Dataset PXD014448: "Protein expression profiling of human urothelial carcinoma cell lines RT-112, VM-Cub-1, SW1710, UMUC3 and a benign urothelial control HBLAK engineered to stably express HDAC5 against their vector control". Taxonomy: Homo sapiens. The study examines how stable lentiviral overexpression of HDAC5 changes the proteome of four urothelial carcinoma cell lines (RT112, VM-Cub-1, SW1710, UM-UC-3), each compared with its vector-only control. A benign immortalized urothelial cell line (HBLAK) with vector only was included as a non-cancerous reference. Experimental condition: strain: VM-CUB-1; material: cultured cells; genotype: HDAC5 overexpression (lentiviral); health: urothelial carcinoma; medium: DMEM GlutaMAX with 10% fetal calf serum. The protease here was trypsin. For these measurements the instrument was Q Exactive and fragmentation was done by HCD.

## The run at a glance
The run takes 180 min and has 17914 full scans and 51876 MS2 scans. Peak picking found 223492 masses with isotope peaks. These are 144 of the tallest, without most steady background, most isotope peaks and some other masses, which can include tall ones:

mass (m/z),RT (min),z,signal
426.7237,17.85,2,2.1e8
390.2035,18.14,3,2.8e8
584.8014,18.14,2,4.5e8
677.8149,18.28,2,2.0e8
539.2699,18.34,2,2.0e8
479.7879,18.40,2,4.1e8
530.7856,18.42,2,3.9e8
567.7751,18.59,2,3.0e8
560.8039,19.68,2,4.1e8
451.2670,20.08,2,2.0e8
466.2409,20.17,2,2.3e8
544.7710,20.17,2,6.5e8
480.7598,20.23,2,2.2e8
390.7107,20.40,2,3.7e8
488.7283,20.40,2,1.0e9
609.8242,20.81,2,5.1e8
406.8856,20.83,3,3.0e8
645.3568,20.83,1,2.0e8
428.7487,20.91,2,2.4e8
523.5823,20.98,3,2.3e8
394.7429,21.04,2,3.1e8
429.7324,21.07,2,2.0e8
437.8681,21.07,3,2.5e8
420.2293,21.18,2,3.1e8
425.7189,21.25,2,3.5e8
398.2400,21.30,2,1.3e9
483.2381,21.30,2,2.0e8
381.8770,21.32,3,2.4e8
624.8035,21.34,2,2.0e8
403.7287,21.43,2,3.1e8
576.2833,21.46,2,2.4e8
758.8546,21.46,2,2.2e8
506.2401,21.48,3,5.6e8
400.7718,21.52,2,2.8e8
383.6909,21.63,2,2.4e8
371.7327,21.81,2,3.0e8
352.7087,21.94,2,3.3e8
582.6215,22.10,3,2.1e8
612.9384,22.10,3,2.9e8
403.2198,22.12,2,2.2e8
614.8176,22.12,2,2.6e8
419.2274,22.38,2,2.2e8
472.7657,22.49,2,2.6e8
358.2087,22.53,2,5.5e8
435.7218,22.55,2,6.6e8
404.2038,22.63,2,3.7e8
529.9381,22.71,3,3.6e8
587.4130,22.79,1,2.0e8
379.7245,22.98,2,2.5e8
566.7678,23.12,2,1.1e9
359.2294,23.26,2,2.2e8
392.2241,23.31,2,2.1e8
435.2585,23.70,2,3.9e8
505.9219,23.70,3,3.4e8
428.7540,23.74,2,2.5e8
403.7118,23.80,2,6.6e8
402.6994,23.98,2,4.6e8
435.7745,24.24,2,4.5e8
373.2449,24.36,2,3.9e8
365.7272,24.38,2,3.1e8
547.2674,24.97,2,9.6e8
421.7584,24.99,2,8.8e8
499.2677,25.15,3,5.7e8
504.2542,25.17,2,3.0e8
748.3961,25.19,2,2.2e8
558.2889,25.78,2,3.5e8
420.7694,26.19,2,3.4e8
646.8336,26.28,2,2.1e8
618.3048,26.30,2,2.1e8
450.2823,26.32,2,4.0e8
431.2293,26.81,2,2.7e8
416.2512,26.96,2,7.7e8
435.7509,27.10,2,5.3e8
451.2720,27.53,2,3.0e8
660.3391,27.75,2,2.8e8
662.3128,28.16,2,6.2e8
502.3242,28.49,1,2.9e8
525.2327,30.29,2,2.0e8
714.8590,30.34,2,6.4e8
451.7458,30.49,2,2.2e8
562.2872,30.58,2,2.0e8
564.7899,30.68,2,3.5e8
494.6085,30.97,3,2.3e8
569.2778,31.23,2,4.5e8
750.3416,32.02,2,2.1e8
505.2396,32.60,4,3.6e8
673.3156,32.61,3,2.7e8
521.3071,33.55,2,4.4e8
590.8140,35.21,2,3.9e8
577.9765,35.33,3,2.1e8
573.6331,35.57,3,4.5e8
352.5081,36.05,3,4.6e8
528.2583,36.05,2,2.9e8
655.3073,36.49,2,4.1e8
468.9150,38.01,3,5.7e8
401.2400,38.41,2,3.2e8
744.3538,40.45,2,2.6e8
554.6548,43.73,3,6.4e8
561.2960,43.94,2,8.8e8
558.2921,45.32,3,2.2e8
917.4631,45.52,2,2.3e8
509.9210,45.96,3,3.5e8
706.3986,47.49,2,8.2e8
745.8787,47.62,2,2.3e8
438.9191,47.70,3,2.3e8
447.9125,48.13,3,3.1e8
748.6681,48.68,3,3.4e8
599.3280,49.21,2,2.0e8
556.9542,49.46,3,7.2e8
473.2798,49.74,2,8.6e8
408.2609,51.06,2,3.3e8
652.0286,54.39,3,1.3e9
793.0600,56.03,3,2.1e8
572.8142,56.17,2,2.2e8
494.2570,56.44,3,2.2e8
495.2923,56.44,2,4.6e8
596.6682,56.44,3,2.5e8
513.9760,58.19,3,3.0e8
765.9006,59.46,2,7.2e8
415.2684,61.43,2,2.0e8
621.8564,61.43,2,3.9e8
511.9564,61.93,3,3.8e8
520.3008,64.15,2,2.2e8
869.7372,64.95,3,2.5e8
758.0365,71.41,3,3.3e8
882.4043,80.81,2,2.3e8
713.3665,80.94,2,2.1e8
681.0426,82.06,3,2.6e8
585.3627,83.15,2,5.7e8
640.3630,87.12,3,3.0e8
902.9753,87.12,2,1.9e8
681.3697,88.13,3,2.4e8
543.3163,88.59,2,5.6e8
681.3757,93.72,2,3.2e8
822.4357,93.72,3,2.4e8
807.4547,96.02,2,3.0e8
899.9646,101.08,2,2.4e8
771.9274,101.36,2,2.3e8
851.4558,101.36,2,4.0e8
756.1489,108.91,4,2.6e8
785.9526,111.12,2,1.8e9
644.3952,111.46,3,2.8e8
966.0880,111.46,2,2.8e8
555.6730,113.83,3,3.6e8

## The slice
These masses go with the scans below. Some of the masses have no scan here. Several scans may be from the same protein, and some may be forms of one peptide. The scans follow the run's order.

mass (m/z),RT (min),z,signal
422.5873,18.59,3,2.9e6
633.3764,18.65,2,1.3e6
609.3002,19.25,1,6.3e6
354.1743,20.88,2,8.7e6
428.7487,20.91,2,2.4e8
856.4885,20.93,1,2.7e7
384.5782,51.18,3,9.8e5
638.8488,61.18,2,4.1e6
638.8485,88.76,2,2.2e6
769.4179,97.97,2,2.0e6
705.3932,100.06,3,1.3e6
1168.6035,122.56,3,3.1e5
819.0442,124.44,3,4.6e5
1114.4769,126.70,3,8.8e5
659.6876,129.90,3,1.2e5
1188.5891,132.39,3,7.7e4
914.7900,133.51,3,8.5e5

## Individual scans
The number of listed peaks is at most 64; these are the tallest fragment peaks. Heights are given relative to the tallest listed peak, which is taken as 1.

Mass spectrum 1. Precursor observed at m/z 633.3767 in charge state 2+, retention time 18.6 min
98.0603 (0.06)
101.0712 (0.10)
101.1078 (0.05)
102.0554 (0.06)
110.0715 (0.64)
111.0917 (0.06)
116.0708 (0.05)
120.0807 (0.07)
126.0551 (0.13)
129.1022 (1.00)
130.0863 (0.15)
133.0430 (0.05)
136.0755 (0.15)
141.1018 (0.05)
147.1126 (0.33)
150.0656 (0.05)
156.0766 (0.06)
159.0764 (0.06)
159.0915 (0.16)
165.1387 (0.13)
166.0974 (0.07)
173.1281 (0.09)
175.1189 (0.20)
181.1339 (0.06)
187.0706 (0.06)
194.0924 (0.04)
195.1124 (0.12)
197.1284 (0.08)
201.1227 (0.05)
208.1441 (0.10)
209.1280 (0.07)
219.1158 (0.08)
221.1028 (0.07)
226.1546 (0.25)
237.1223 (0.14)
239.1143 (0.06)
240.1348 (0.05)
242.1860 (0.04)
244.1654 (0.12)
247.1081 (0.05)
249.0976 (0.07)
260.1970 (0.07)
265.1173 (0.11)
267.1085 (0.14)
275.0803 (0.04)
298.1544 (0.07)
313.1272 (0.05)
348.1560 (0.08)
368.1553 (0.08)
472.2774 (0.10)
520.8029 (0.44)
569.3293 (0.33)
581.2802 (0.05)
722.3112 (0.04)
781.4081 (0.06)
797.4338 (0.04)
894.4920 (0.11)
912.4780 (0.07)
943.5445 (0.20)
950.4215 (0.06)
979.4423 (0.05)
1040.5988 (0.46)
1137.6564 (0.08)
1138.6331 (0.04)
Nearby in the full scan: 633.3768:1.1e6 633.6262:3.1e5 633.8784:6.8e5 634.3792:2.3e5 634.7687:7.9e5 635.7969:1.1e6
Best hit: KPPPSKEELLK (prob. 0.99)
Fragment matches:
a1 101.1078
imm. E 102.0554
y1-H2O 129.1022
y1-NH3 130.0863
y1 147.1126
b2-H2O 208.1441
b2-NH3 209.1280
b2 226.1546
y2-H2O 242.1860
y2 260.1970
y8++ 472.2774
y9++ 520.8029
y10++ 569.3293
y8 943.5445
y9 1040.5988
y10 1137.6564

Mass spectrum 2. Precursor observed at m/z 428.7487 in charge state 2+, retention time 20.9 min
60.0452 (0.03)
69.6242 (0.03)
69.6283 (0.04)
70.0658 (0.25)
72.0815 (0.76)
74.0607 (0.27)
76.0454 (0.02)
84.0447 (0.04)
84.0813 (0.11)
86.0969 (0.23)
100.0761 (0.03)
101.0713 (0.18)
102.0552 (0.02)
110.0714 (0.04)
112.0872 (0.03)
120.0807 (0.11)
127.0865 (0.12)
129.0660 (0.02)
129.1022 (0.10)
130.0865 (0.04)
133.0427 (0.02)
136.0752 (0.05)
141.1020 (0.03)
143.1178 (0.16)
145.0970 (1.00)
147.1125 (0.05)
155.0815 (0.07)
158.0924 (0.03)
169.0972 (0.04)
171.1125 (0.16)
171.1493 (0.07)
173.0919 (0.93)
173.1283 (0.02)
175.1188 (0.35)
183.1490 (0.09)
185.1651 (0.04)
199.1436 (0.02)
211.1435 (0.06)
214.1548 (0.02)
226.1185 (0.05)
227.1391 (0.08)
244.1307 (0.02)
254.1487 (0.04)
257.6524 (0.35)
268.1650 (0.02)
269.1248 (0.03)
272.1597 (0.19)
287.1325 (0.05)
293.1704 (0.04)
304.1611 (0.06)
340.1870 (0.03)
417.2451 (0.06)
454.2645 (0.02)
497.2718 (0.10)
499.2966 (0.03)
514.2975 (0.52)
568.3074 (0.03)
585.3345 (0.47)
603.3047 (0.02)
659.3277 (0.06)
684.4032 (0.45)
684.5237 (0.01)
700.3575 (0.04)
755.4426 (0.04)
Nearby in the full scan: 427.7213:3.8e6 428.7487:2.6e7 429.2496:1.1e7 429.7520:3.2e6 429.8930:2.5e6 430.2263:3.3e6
Best hit: TAVAPIER (prob. 0.99)
Fragment matches:
imm. P 70.0658
imm. V 72.0815
a1 74.0607
imm. E-H2O 84.0447
imm. L/I 86.0969
imm. E 102.0552
imm. R-NH3 112.0872
internal AP-CO 141.1020
internal AV-CO 143.1178
a2 145.0970
b2-H2O 155.0815
y1-NH3 158.0924
internal AP 169.0972
internal AV 171.1125
b2 173.0919
y1 175.1188
internal PI-CO 183.1490
internal PI 211.1435
b3-H2O 254.1487
y4++ 257.6524
internal VAP 268.1650
b3 272.1597
y2-NH3 287.1325
y5++ 293.1704
y2 304.1611
internal PIE 340.1870
y3 417.2451
y4-NH3 497.2718
y4 514.2975
y5-NH3 568.3074
y5 585.3345
y6 684.4032
y7 755.4426

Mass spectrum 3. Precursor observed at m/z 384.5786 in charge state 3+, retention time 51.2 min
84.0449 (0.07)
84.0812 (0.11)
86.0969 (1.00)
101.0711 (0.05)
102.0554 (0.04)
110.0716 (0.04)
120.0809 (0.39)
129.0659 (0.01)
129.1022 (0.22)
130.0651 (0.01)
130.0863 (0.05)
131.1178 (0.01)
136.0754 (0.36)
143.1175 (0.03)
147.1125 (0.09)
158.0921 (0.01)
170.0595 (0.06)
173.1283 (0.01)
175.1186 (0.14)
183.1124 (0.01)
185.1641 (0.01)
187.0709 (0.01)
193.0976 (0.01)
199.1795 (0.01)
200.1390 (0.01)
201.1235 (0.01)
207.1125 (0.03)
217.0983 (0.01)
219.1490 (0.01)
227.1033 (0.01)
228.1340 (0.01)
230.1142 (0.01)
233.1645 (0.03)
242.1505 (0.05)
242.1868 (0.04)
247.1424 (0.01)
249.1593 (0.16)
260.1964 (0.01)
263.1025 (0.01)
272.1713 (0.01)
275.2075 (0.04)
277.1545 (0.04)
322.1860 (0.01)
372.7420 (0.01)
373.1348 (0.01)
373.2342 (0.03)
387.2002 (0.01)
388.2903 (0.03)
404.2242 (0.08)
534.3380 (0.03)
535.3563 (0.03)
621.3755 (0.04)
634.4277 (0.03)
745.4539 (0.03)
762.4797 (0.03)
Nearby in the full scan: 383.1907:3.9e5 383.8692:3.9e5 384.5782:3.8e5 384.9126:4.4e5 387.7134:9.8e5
Best hit: LYIQVFLKK (prob. 0.99)
Fragment matches:
imm. Q-NH3 84.0449
imm. K-NH3 84.0812
imm. L/I 86.0969
imm. Q 101.0711
imm. F 120.0809
y1-H2O 129.1022
y1-NH3 130.0863
imm. Y 136.0754
y1 147.1125
internal QV-CO 200.1390
internal VF-CO 219.1490
internal QV 228.1340
internal IQ 242.1505
internal LK 242.1868
internal VF 247.1424
a2 249.1593
y2 275.2075
b2 277.1545
y6-NH3++ 373.2342
y3 388.2903
y4 535.3563
y5 634.4277
y6-NH3 745.4539
y6 762.4797

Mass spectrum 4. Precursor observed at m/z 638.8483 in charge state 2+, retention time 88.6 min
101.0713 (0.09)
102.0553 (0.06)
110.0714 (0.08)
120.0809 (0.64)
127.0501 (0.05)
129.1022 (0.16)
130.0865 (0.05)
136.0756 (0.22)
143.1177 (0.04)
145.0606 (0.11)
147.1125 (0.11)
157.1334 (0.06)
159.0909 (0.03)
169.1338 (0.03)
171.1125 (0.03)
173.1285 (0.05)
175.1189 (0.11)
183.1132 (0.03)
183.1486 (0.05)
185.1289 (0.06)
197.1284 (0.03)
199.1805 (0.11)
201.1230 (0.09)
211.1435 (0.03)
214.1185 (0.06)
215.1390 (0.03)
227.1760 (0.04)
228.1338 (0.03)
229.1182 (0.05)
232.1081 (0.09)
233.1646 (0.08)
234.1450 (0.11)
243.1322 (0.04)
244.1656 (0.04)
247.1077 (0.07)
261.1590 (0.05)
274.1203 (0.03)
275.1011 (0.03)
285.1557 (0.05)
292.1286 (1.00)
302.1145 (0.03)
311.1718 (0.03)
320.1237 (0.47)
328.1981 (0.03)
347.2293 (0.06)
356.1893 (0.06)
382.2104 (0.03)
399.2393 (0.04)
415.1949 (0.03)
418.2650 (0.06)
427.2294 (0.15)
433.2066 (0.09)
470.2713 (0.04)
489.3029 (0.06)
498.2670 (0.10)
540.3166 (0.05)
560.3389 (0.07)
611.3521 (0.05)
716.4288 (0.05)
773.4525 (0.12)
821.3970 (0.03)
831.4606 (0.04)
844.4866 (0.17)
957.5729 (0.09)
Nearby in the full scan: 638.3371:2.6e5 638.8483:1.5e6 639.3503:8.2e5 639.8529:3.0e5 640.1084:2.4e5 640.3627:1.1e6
Best hit: (cam)-DFLAGGVAAAISK (prob. 0.65)
Fragment matches:
imm. F 120.0809
y1-H2O 129.1022
y1-NH3 130.0865
internal VA-CO 143.1177
a1 145.0606
y1 147.1125
internal LA-CO 157.1334
internal VA 171.1125
internal IS-CO 173.1285
internal IS-H2O 183.1132
internal LA 185.1289
internal IS 201.1230
internal GGV 214.1185
internal GVA 228.1338
internal FL-CO 233.1646
y2 234.1450
internal FL 261.1590
internal AGGV 285.1557
a2 292.1286
b2-H2O 302.1145
b2 320.1237
y3 347.2293
b3-H2O 415.1949
y4 418.2650
b3 433.2066
y5 489.3029
y6 560.3389
y8 716.4288
y9 773.4525
y10 844.4866
y11 957.5729

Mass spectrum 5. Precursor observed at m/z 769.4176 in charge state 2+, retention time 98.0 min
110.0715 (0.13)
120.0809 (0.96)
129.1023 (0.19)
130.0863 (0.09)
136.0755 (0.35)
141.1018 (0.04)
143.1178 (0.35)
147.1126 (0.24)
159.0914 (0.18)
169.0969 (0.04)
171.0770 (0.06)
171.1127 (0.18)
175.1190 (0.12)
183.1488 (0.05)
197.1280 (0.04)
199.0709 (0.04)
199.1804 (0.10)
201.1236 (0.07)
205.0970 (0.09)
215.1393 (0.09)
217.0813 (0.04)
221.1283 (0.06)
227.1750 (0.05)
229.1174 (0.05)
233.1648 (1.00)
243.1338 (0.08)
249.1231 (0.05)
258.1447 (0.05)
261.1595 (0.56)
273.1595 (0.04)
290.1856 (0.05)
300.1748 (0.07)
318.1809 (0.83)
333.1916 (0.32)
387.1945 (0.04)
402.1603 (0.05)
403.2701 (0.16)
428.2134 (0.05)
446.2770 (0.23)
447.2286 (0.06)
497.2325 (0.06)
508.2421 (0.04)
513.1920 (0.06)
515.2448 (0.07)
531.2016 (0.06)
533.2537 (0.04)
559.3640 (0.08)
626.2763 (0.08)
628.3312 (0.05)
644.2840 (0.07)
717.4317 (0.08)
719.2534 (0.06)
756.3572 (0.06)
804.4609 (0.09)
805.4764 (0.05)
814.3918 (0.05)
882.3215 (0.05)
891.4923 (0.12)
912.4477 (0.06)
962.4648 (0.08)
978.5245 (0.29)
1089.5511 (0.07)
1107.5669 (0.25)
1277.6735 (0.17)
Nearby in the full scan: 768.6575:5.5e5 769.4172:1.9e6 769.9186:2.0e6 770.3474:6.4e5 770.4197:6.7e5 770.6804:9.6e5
Best hit: LFGIESSSGTILWK (prob. 0.99)
Fragment matches:
imm. F 120.0809
y1-H2O 129.1023
y1-NH3 130.0863
internal GI-CO 143.1178
y1 147.1126
imm. W 159.0914
internal GI 171.1127
internal TI-H2O 197.1280
internal ES-H2O 199.0709
internal IL-CO 199.1804
internal FG 205.0970
internal TI 215.1393
internal ES 217.0813
internal IL 227.1750
a2 233.1648
internal IE 243.1338
b2 261.1595
a3 290.1856
b3 318.1809
y2 333.1916
y3 446.2770
y4 559.3640
y6 717.4317
y7 804.4609
y8 891.4923
y9 978.5245
y10-H2O 1089.5511
y10 1107.5669
y12 1277.6735

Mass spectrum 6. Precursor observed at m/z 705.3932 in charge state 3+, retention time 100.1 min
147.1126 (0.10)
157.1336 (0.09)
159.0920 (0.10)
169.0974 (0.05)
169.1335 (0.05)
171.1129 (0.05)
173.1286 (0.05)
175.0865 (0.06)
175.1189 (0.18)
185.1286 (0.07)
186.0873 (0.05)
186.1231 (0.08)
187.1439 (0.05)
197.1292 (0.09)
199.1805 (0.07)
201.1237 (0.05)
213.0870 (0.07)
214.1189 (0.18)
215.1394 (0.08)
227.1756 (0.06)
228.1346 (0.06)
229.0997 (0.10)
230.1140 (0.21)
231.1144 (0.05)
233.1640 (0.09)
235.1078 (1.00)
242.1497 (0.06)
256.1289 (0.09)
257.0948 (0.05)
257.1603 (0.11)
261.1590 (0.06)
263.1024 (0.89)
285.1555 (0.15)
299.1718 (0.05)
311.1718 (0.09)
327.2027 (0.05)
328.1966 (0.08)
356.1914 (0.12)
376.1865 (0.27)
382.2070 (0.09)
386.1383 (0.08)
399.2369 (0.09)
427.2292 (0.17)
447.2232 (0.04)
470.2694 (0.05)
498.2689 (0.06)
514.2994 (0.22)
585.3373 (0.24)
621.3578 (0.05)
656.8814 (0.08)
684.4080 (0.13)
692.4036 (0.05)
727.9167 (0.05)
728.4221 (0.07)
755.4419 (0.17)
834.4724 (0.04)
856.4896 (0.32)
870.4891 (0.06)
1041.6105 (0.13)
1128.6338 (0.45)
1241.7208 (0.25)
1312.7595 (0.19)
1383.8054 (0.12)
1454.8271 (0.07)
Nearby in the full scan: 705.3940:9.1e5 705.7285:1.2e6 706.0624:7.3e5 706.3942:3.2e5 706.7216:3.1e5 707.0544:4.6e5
Compared with scan 2, the neutral mass is about 1257.67 Da heavier. The peaks in common include scan 2's y1, y4, y5, y6 and y7.
Best hit: DFLAGGVAAAISK(cam)TAVAPIER (prob. 0.90)
Fragment matches:
internal LA-CO 157.1336
internal AP 169.0974
internal VA 171.1129
internal IS-CO 173.1286
y1 175.1189
internal LA 185.1286
internal AGG 186.0873
internal IS 201.1237
internal GGV 214.1189
internal GVA 228.1346
internal FL-CO 233.1640
a2 235.1078
internal LAG 242.1497
internal FL 261.1590
b2 263.1024
internal AGGV 285.1555
internal LAGG 299.1718
internal AAAI 327.2027
b3 376.1865
y3-H2O 399.2369
b4 447.2232
y4 514.2994
y5 585.3373
y11++ 621.3578
y12++ 656.8814
y6 684.4080
y13++ 692.4036
y14++ 727.9167
y14++ M+1 728.4221
y7 755.4419
y17++ 834.4724
y8 856.4896
y9 1041.6105
y10 1128.6338
y11 1241.7208
y12 1312.7595
y13 1383.8054
y14 1454.8271

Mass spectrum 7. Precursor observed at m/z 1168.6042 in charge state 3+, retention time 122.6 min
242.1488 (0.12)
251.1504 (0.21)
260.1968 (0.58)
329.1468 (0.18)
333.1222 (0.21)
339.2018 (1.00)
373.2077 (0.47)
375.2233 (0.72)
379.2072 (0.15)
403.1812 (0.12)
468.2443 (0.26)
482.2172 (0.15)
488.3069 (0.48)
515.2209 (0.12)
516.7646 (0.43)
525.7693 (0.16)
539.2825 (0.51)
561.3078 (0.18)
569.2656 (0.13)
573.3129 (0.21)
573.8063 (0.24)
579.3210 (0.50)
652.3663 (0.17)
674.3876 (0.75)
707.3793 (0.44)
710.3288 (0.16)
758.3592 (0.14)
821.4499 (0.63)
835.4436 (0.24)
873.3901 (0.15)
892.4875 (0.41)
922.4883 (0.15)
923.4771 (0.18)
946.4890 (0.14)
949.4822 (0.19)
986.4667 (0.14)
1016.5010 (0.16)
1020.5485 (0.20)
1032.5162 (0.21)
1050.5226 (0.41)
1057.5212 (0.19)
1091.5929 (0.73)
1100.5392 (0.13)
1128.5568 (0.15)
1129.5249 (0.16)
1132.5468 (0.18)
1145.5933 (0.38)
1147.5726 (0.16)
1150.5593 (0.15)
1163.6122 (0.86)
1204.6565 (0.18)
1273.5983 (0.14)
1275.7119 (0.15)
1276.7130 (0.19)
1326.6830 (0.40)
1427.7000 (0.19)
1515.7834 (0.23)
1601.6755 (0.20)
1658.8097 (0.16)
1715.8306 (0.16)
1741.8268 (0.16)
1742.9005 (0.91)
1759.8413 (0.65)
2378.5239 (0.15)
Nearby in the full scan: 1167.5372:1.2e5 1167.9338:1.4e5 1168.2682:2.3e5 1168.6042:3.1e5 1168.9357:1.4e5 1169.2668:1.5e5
Best hit: HLQTVQQNTIYTC(cam)ATPLQEALAQAFWIDIK selected as M+2 (prob. 0.98)
Fragment matches:
internal LQ 242.1488
b2 251.1504
y2 260.1968
internal QEA 329.1468
internal TC(cam)A 333.1222
internal PLQ 339.2018
y3 375.2233
b3 379.2072
internal PLQE 468.2443
y4 488.3069
b9-H2O++ 516.7646
b9++ 525.7693
internal PLQEA 539.2825
b5-H2O 561.3078
b10-H2O++ 573.3129
b10-NH3++ 573.8063
b5 579.3210
internal PLQEAL 652.3663
y5 674.3876
b6 707.3793
y6 821.4499
b7 835.4436
y7 892.4875
y16++ 922.4883
b8 949.4822
y8 1020.5485
b9-H2O 1032.5162
b9 1050.5226
y9 1091.5929
b10-H2O 1145.5933
b10 1163.6122
y10 1204.6565
y11 1275.7119
y11 M+1 1276.7130
b11 1326.6830
b12 1427.7000
y13-NH3 1515.7834
b14 1658.8097
b15-H2O 1741.8268
b15 1759.8413

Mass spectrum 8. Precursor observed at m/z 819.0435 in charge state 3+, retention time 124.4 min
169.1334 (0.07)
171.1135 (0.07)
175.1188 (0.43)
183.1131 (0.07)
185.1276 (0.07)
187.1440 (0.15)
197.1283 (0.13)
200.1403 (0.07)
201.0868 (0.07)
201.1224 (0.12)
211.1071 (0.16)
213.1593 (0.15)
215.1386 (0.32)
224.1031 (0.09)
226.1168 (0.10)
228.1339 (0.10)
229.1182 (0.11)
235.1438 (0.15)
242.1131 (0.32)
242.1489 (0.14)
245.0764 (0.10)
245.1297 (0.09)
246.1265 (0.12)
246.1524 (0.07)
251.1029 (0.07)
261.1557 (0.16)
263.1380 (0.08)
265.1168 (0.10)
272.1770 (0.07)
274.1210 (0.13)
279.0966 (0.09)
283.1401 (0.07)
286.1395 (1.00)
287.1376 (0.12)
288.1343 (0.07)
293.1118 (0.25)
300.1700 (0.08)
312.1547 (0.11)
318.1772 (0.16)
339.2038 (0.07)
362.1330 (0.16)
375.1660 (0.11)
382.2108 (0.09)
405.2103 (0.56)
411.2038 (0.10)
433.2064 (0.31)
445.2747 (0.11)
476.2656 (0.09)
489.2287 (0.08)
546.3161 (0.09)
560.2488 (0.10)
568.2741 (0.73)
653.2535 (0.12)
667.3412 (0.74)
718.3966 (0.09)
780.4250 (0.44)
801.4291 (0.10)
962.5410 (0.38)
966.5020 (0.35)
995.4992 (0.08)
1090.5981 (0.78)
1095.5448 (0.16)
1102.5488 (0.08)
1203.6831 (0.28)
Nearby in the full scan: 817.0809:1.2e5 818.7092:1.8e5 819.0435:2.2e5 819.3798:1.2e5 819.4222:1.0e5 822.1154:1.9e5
Best hit: YDTLC(cam)ISDEVYEWLVYSGNK selected as M+1 (prob. 0.99)
Fragment matches:
a2 251.1029
y2 261.1557
b2 279.0966
y3 318.1772
b3-H2O 362.1330
y4 405.2103
y5 568.2741
b5 653.2535
y6 667.3412
y7 780.4250
y8 966.5020
y9 1095.5448

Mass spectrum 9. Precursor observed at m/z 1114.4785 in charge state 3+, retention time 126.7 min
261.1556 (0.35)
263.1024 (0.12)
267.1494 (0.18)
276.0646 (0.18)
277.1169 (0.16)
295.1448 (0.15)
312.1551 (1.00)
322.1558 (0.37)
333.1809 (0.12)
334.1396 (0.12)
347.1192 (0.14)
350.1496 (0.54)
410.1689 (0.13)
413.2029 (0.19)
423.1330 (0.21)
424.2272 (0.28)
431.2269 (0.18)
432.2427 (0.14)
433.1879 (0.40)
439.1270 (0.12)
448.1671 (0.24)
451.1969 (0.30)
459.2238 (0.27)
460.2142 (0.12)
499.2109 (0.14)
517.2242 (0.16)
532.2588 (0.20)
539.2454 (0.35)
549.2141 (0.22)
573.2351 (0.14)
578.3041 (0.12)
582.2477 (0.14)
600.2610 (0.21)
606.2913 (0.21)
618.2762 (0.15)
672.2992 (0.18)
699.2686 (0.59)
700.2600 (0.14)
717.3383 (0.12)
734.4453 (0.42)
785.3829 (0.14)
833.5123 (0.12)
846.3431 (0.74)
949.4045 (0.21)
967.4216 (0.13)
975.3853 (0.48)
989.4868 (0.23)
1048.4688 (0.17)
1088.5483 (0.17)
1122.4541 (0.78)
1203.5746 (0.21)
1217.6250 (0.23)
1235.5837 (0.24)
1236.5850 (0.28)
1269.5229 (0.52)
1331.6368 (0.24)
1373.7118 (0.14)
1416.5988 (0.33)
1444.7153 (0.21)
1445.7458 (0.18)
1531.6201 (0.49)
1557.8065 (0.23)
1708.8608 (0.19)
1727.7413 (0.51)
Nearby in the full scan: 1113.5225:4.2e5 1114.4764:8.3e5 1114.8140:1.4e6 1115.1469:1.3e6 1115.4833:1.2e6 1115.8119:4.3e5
Best hit: YWTVGSDSAVTSSGDTPVDFFFEFC(cam)DYNK (prob. 0.99)
Fragment matches:
y2 261.1556
internal DF 263.1024
internal FF-CO 267.1494
internal C(cam)D 276.0646
internal FE 277.1169
internal FF 295.1448
internal PVD 312.1551
a2 322.1558
internal GSDS 347.1192
b2 350.1496
internal DFF 410.1689
internal DTPV 413.2029
internal FC(cam)D 423.1330
b3-H2O 433.1879
internal C(cam)DY 439.1270
b3 451.1969
internal PVDF 459.2238
b4-H2O 532.2588
y4 539.2454
internal PVDFF 606.2913
y6 846.3431
b9-H2O 949.4045
b9 967.4216
y7 975.3853
b10-H2O 1048.4688
y8 1122.4541
y9 1269.5229
y10 1416.5988
y11 1531.6201
y13 1727.7413

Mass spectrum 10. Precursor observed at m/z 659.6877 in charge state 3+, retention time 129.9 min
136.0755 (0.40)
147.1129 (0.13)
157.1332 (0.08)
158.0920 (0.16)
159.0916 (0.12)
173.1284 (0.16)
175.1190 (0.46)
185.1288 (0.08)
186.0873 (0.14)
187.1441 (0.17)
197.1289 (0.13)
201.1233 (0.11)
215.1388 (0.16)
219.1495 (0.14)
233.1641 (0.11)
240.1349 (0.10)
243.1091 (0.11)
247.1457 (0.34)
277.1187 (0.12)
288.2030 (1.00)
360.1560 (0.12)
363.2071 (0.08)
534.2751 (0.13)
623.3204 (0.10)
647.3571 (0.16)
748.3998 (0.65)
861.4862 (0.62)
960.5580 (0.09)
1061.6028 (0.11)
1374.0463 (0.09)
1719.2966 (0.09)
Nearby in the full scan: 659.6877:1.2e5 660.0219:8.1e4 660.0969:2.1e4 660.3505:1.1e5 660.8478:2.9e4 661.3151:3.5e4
Best hit: NAGNAVLFETVLTIMDIR (prob. 0.99)
Fragment matches:
a2 158.0920
internal TV-CO 173.1284
y1 175.1190
b2 186.0873
internal LT-CO 187.1441
internal LT-H2O 197.1289
internal TV 201.1233
internal LT 215.1388
b3 243.1091
internal FE 277.1187
y2 288.2030
internal IMD 360.1560
y4 534.2751
b7-NH3 623.3204
y5 647.3571
y6 748.3998
y7 861.4862
y8 960.5580
y9 1061.6028

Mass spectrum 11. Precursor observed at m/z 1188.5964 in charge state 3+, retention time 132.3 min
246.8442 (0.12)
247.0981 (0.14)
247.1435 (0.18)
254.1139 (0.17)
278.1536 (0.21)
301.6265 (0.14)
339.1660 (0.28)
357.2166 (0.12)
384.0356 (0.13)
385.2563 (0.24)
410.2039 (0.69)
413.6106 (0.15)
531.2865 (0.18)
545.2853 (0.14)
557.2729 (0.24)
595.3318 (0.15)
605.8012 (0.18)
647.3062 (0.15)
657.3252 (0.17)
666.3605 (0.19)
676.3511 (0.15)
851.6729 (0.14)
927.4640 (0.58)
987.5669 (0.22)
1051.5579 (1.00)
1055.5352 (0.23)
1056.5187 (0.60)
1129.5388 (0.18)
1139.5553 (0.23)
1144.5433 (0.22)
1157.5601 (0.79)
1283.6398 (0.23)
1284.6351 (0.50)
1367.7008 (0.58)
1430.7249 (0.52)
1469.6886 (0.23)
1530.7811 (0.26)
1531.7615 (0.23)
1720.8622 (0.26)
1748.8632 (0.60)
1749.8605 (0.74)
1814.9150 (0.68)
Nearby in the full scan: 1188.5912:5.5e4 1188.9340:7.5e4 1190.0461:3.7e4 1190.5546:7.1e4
Best hit: RLENIWDETPLYFAPSSLFDLNFQAGFLMK selected as M+1 (prob. 0.90)
Fragment matches:
y2 278.1536
y5 595.3318
internal PSSLFD 647.3062
y6 666.3605
b7 927.4640
y9 1055.5352
b8 1056.5187
b9-H2O 1139.5553
b9 1157.5601
y11 1283.6398
y11 M+1 1284.6351
b11 1367.7008
y12 1430.7249
b12 1530.7811
a14 1720.8622
b14 1748.8632
b14 M+1 1749.8605
y16 1814.9150

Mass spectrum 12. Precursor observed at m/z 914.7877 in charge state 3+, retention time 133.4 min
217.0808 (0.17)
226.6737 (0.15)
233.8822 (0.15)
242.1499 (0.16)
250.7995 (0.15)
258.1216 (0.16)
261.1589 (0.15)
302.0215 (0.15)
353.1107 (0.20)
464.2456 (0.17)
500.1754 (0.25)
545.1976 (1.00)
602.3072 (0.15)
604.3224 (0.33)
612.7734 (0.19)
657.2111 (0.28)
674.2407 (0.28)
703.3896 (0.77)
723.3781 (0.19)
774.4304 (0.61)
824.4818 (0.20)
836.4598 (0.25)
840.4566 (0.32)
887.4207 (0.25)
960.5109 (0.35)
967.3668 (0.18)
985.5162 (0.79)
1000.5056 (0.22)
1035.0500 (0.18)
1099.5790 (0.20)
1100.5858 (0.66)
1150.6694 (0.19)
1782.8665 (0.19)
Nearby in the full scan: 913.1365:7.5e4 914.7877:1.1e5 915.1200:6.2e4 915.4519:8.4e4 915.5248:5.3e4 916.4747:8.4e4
Best hit: (pyro)-QGDNFEVWERPLSGLAWAVAMINR (prob. 0.90)
Fragment matches:
internal GLA 242.1499
internal AW 258.1216
b5 545.1976
y5 604.3224
b6-NH3 657.2111
b6 674.2407
y6 703.3896
y7 774.4304
y8 960.5109
y17++ 985.5162
y18++ 1035.0500
y19++ 1099.5790
b16 1782.8665

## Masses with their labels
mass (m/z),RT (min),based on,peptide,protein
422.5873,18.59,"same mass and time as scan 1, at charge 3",KPPPSKEELLK,EIF4G2
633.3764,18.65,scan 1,KPPPSKEELLK,EIF4G2
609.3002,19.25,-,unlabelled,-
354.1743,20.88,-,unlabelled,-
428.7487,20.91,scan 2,TAVAPIER,SLC25A5 (or a close relative)
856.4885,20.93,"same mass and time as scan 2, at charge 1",TAVAPIER,SLC25A5 (or a close relative)
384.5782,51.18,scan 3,LYIQVFLKK,EMC1
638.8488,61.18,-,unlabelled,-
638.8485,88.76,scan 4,(cam)-DFLAGGVAAAISK (uncertain),"SLC25A5, if the peptide is right"
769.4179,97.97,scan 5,LFGIESSSGTILWK,EMC1
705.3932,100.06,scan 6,DFLAGGVAAAISK(cam)TAVAPIER,SLC25A5
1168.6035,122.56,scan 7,HLQTVQQNTIYTC(cam)ATPLQEALAQAFWIDIK selected as M+2,KYAT3
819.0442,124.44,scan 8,YDTLC(cam)ISDEVYEWLVYSGNK selected as M+1,KYAT3
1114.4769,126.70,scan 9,YWTVGSDSAVTSSGDTPVDFFFEFC(cam)DYNK,FSCN1
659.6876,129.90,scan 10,NAGNAVLFETVLTIMDIR,AP1G2
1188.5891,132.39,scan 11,RLENIWDETPLYFAPSSLFDLNFQAGFLMK selected as M+1,NQO1
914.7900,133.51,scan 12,(pyro)-QGDNFEVWERPLSGLAWAVAMINR,GLA

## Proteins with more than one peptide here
- Scans 2 and 6: 2 peptides of ADP/ATP translocase 2 (SLC25A5, P05141). These scans cover residues 11-31 of its 298 residues. 1 of the peptides could also come from a close relative. Scan 4 may belong here too.
- Scans 3 and 5: 2 peptides of ER membrane protein complex subunit 1 (EMC1, Q8N766). These scans cover residues 405-413 and 545-558 of its 993 residues.
- Scans 7 and 8: 2 peptides of Kynurenine--oxoglutarate transaminase 3 (KYAT3, Q6YP21). These scans cover residues 239-258 and 301-330 of its 454 residues.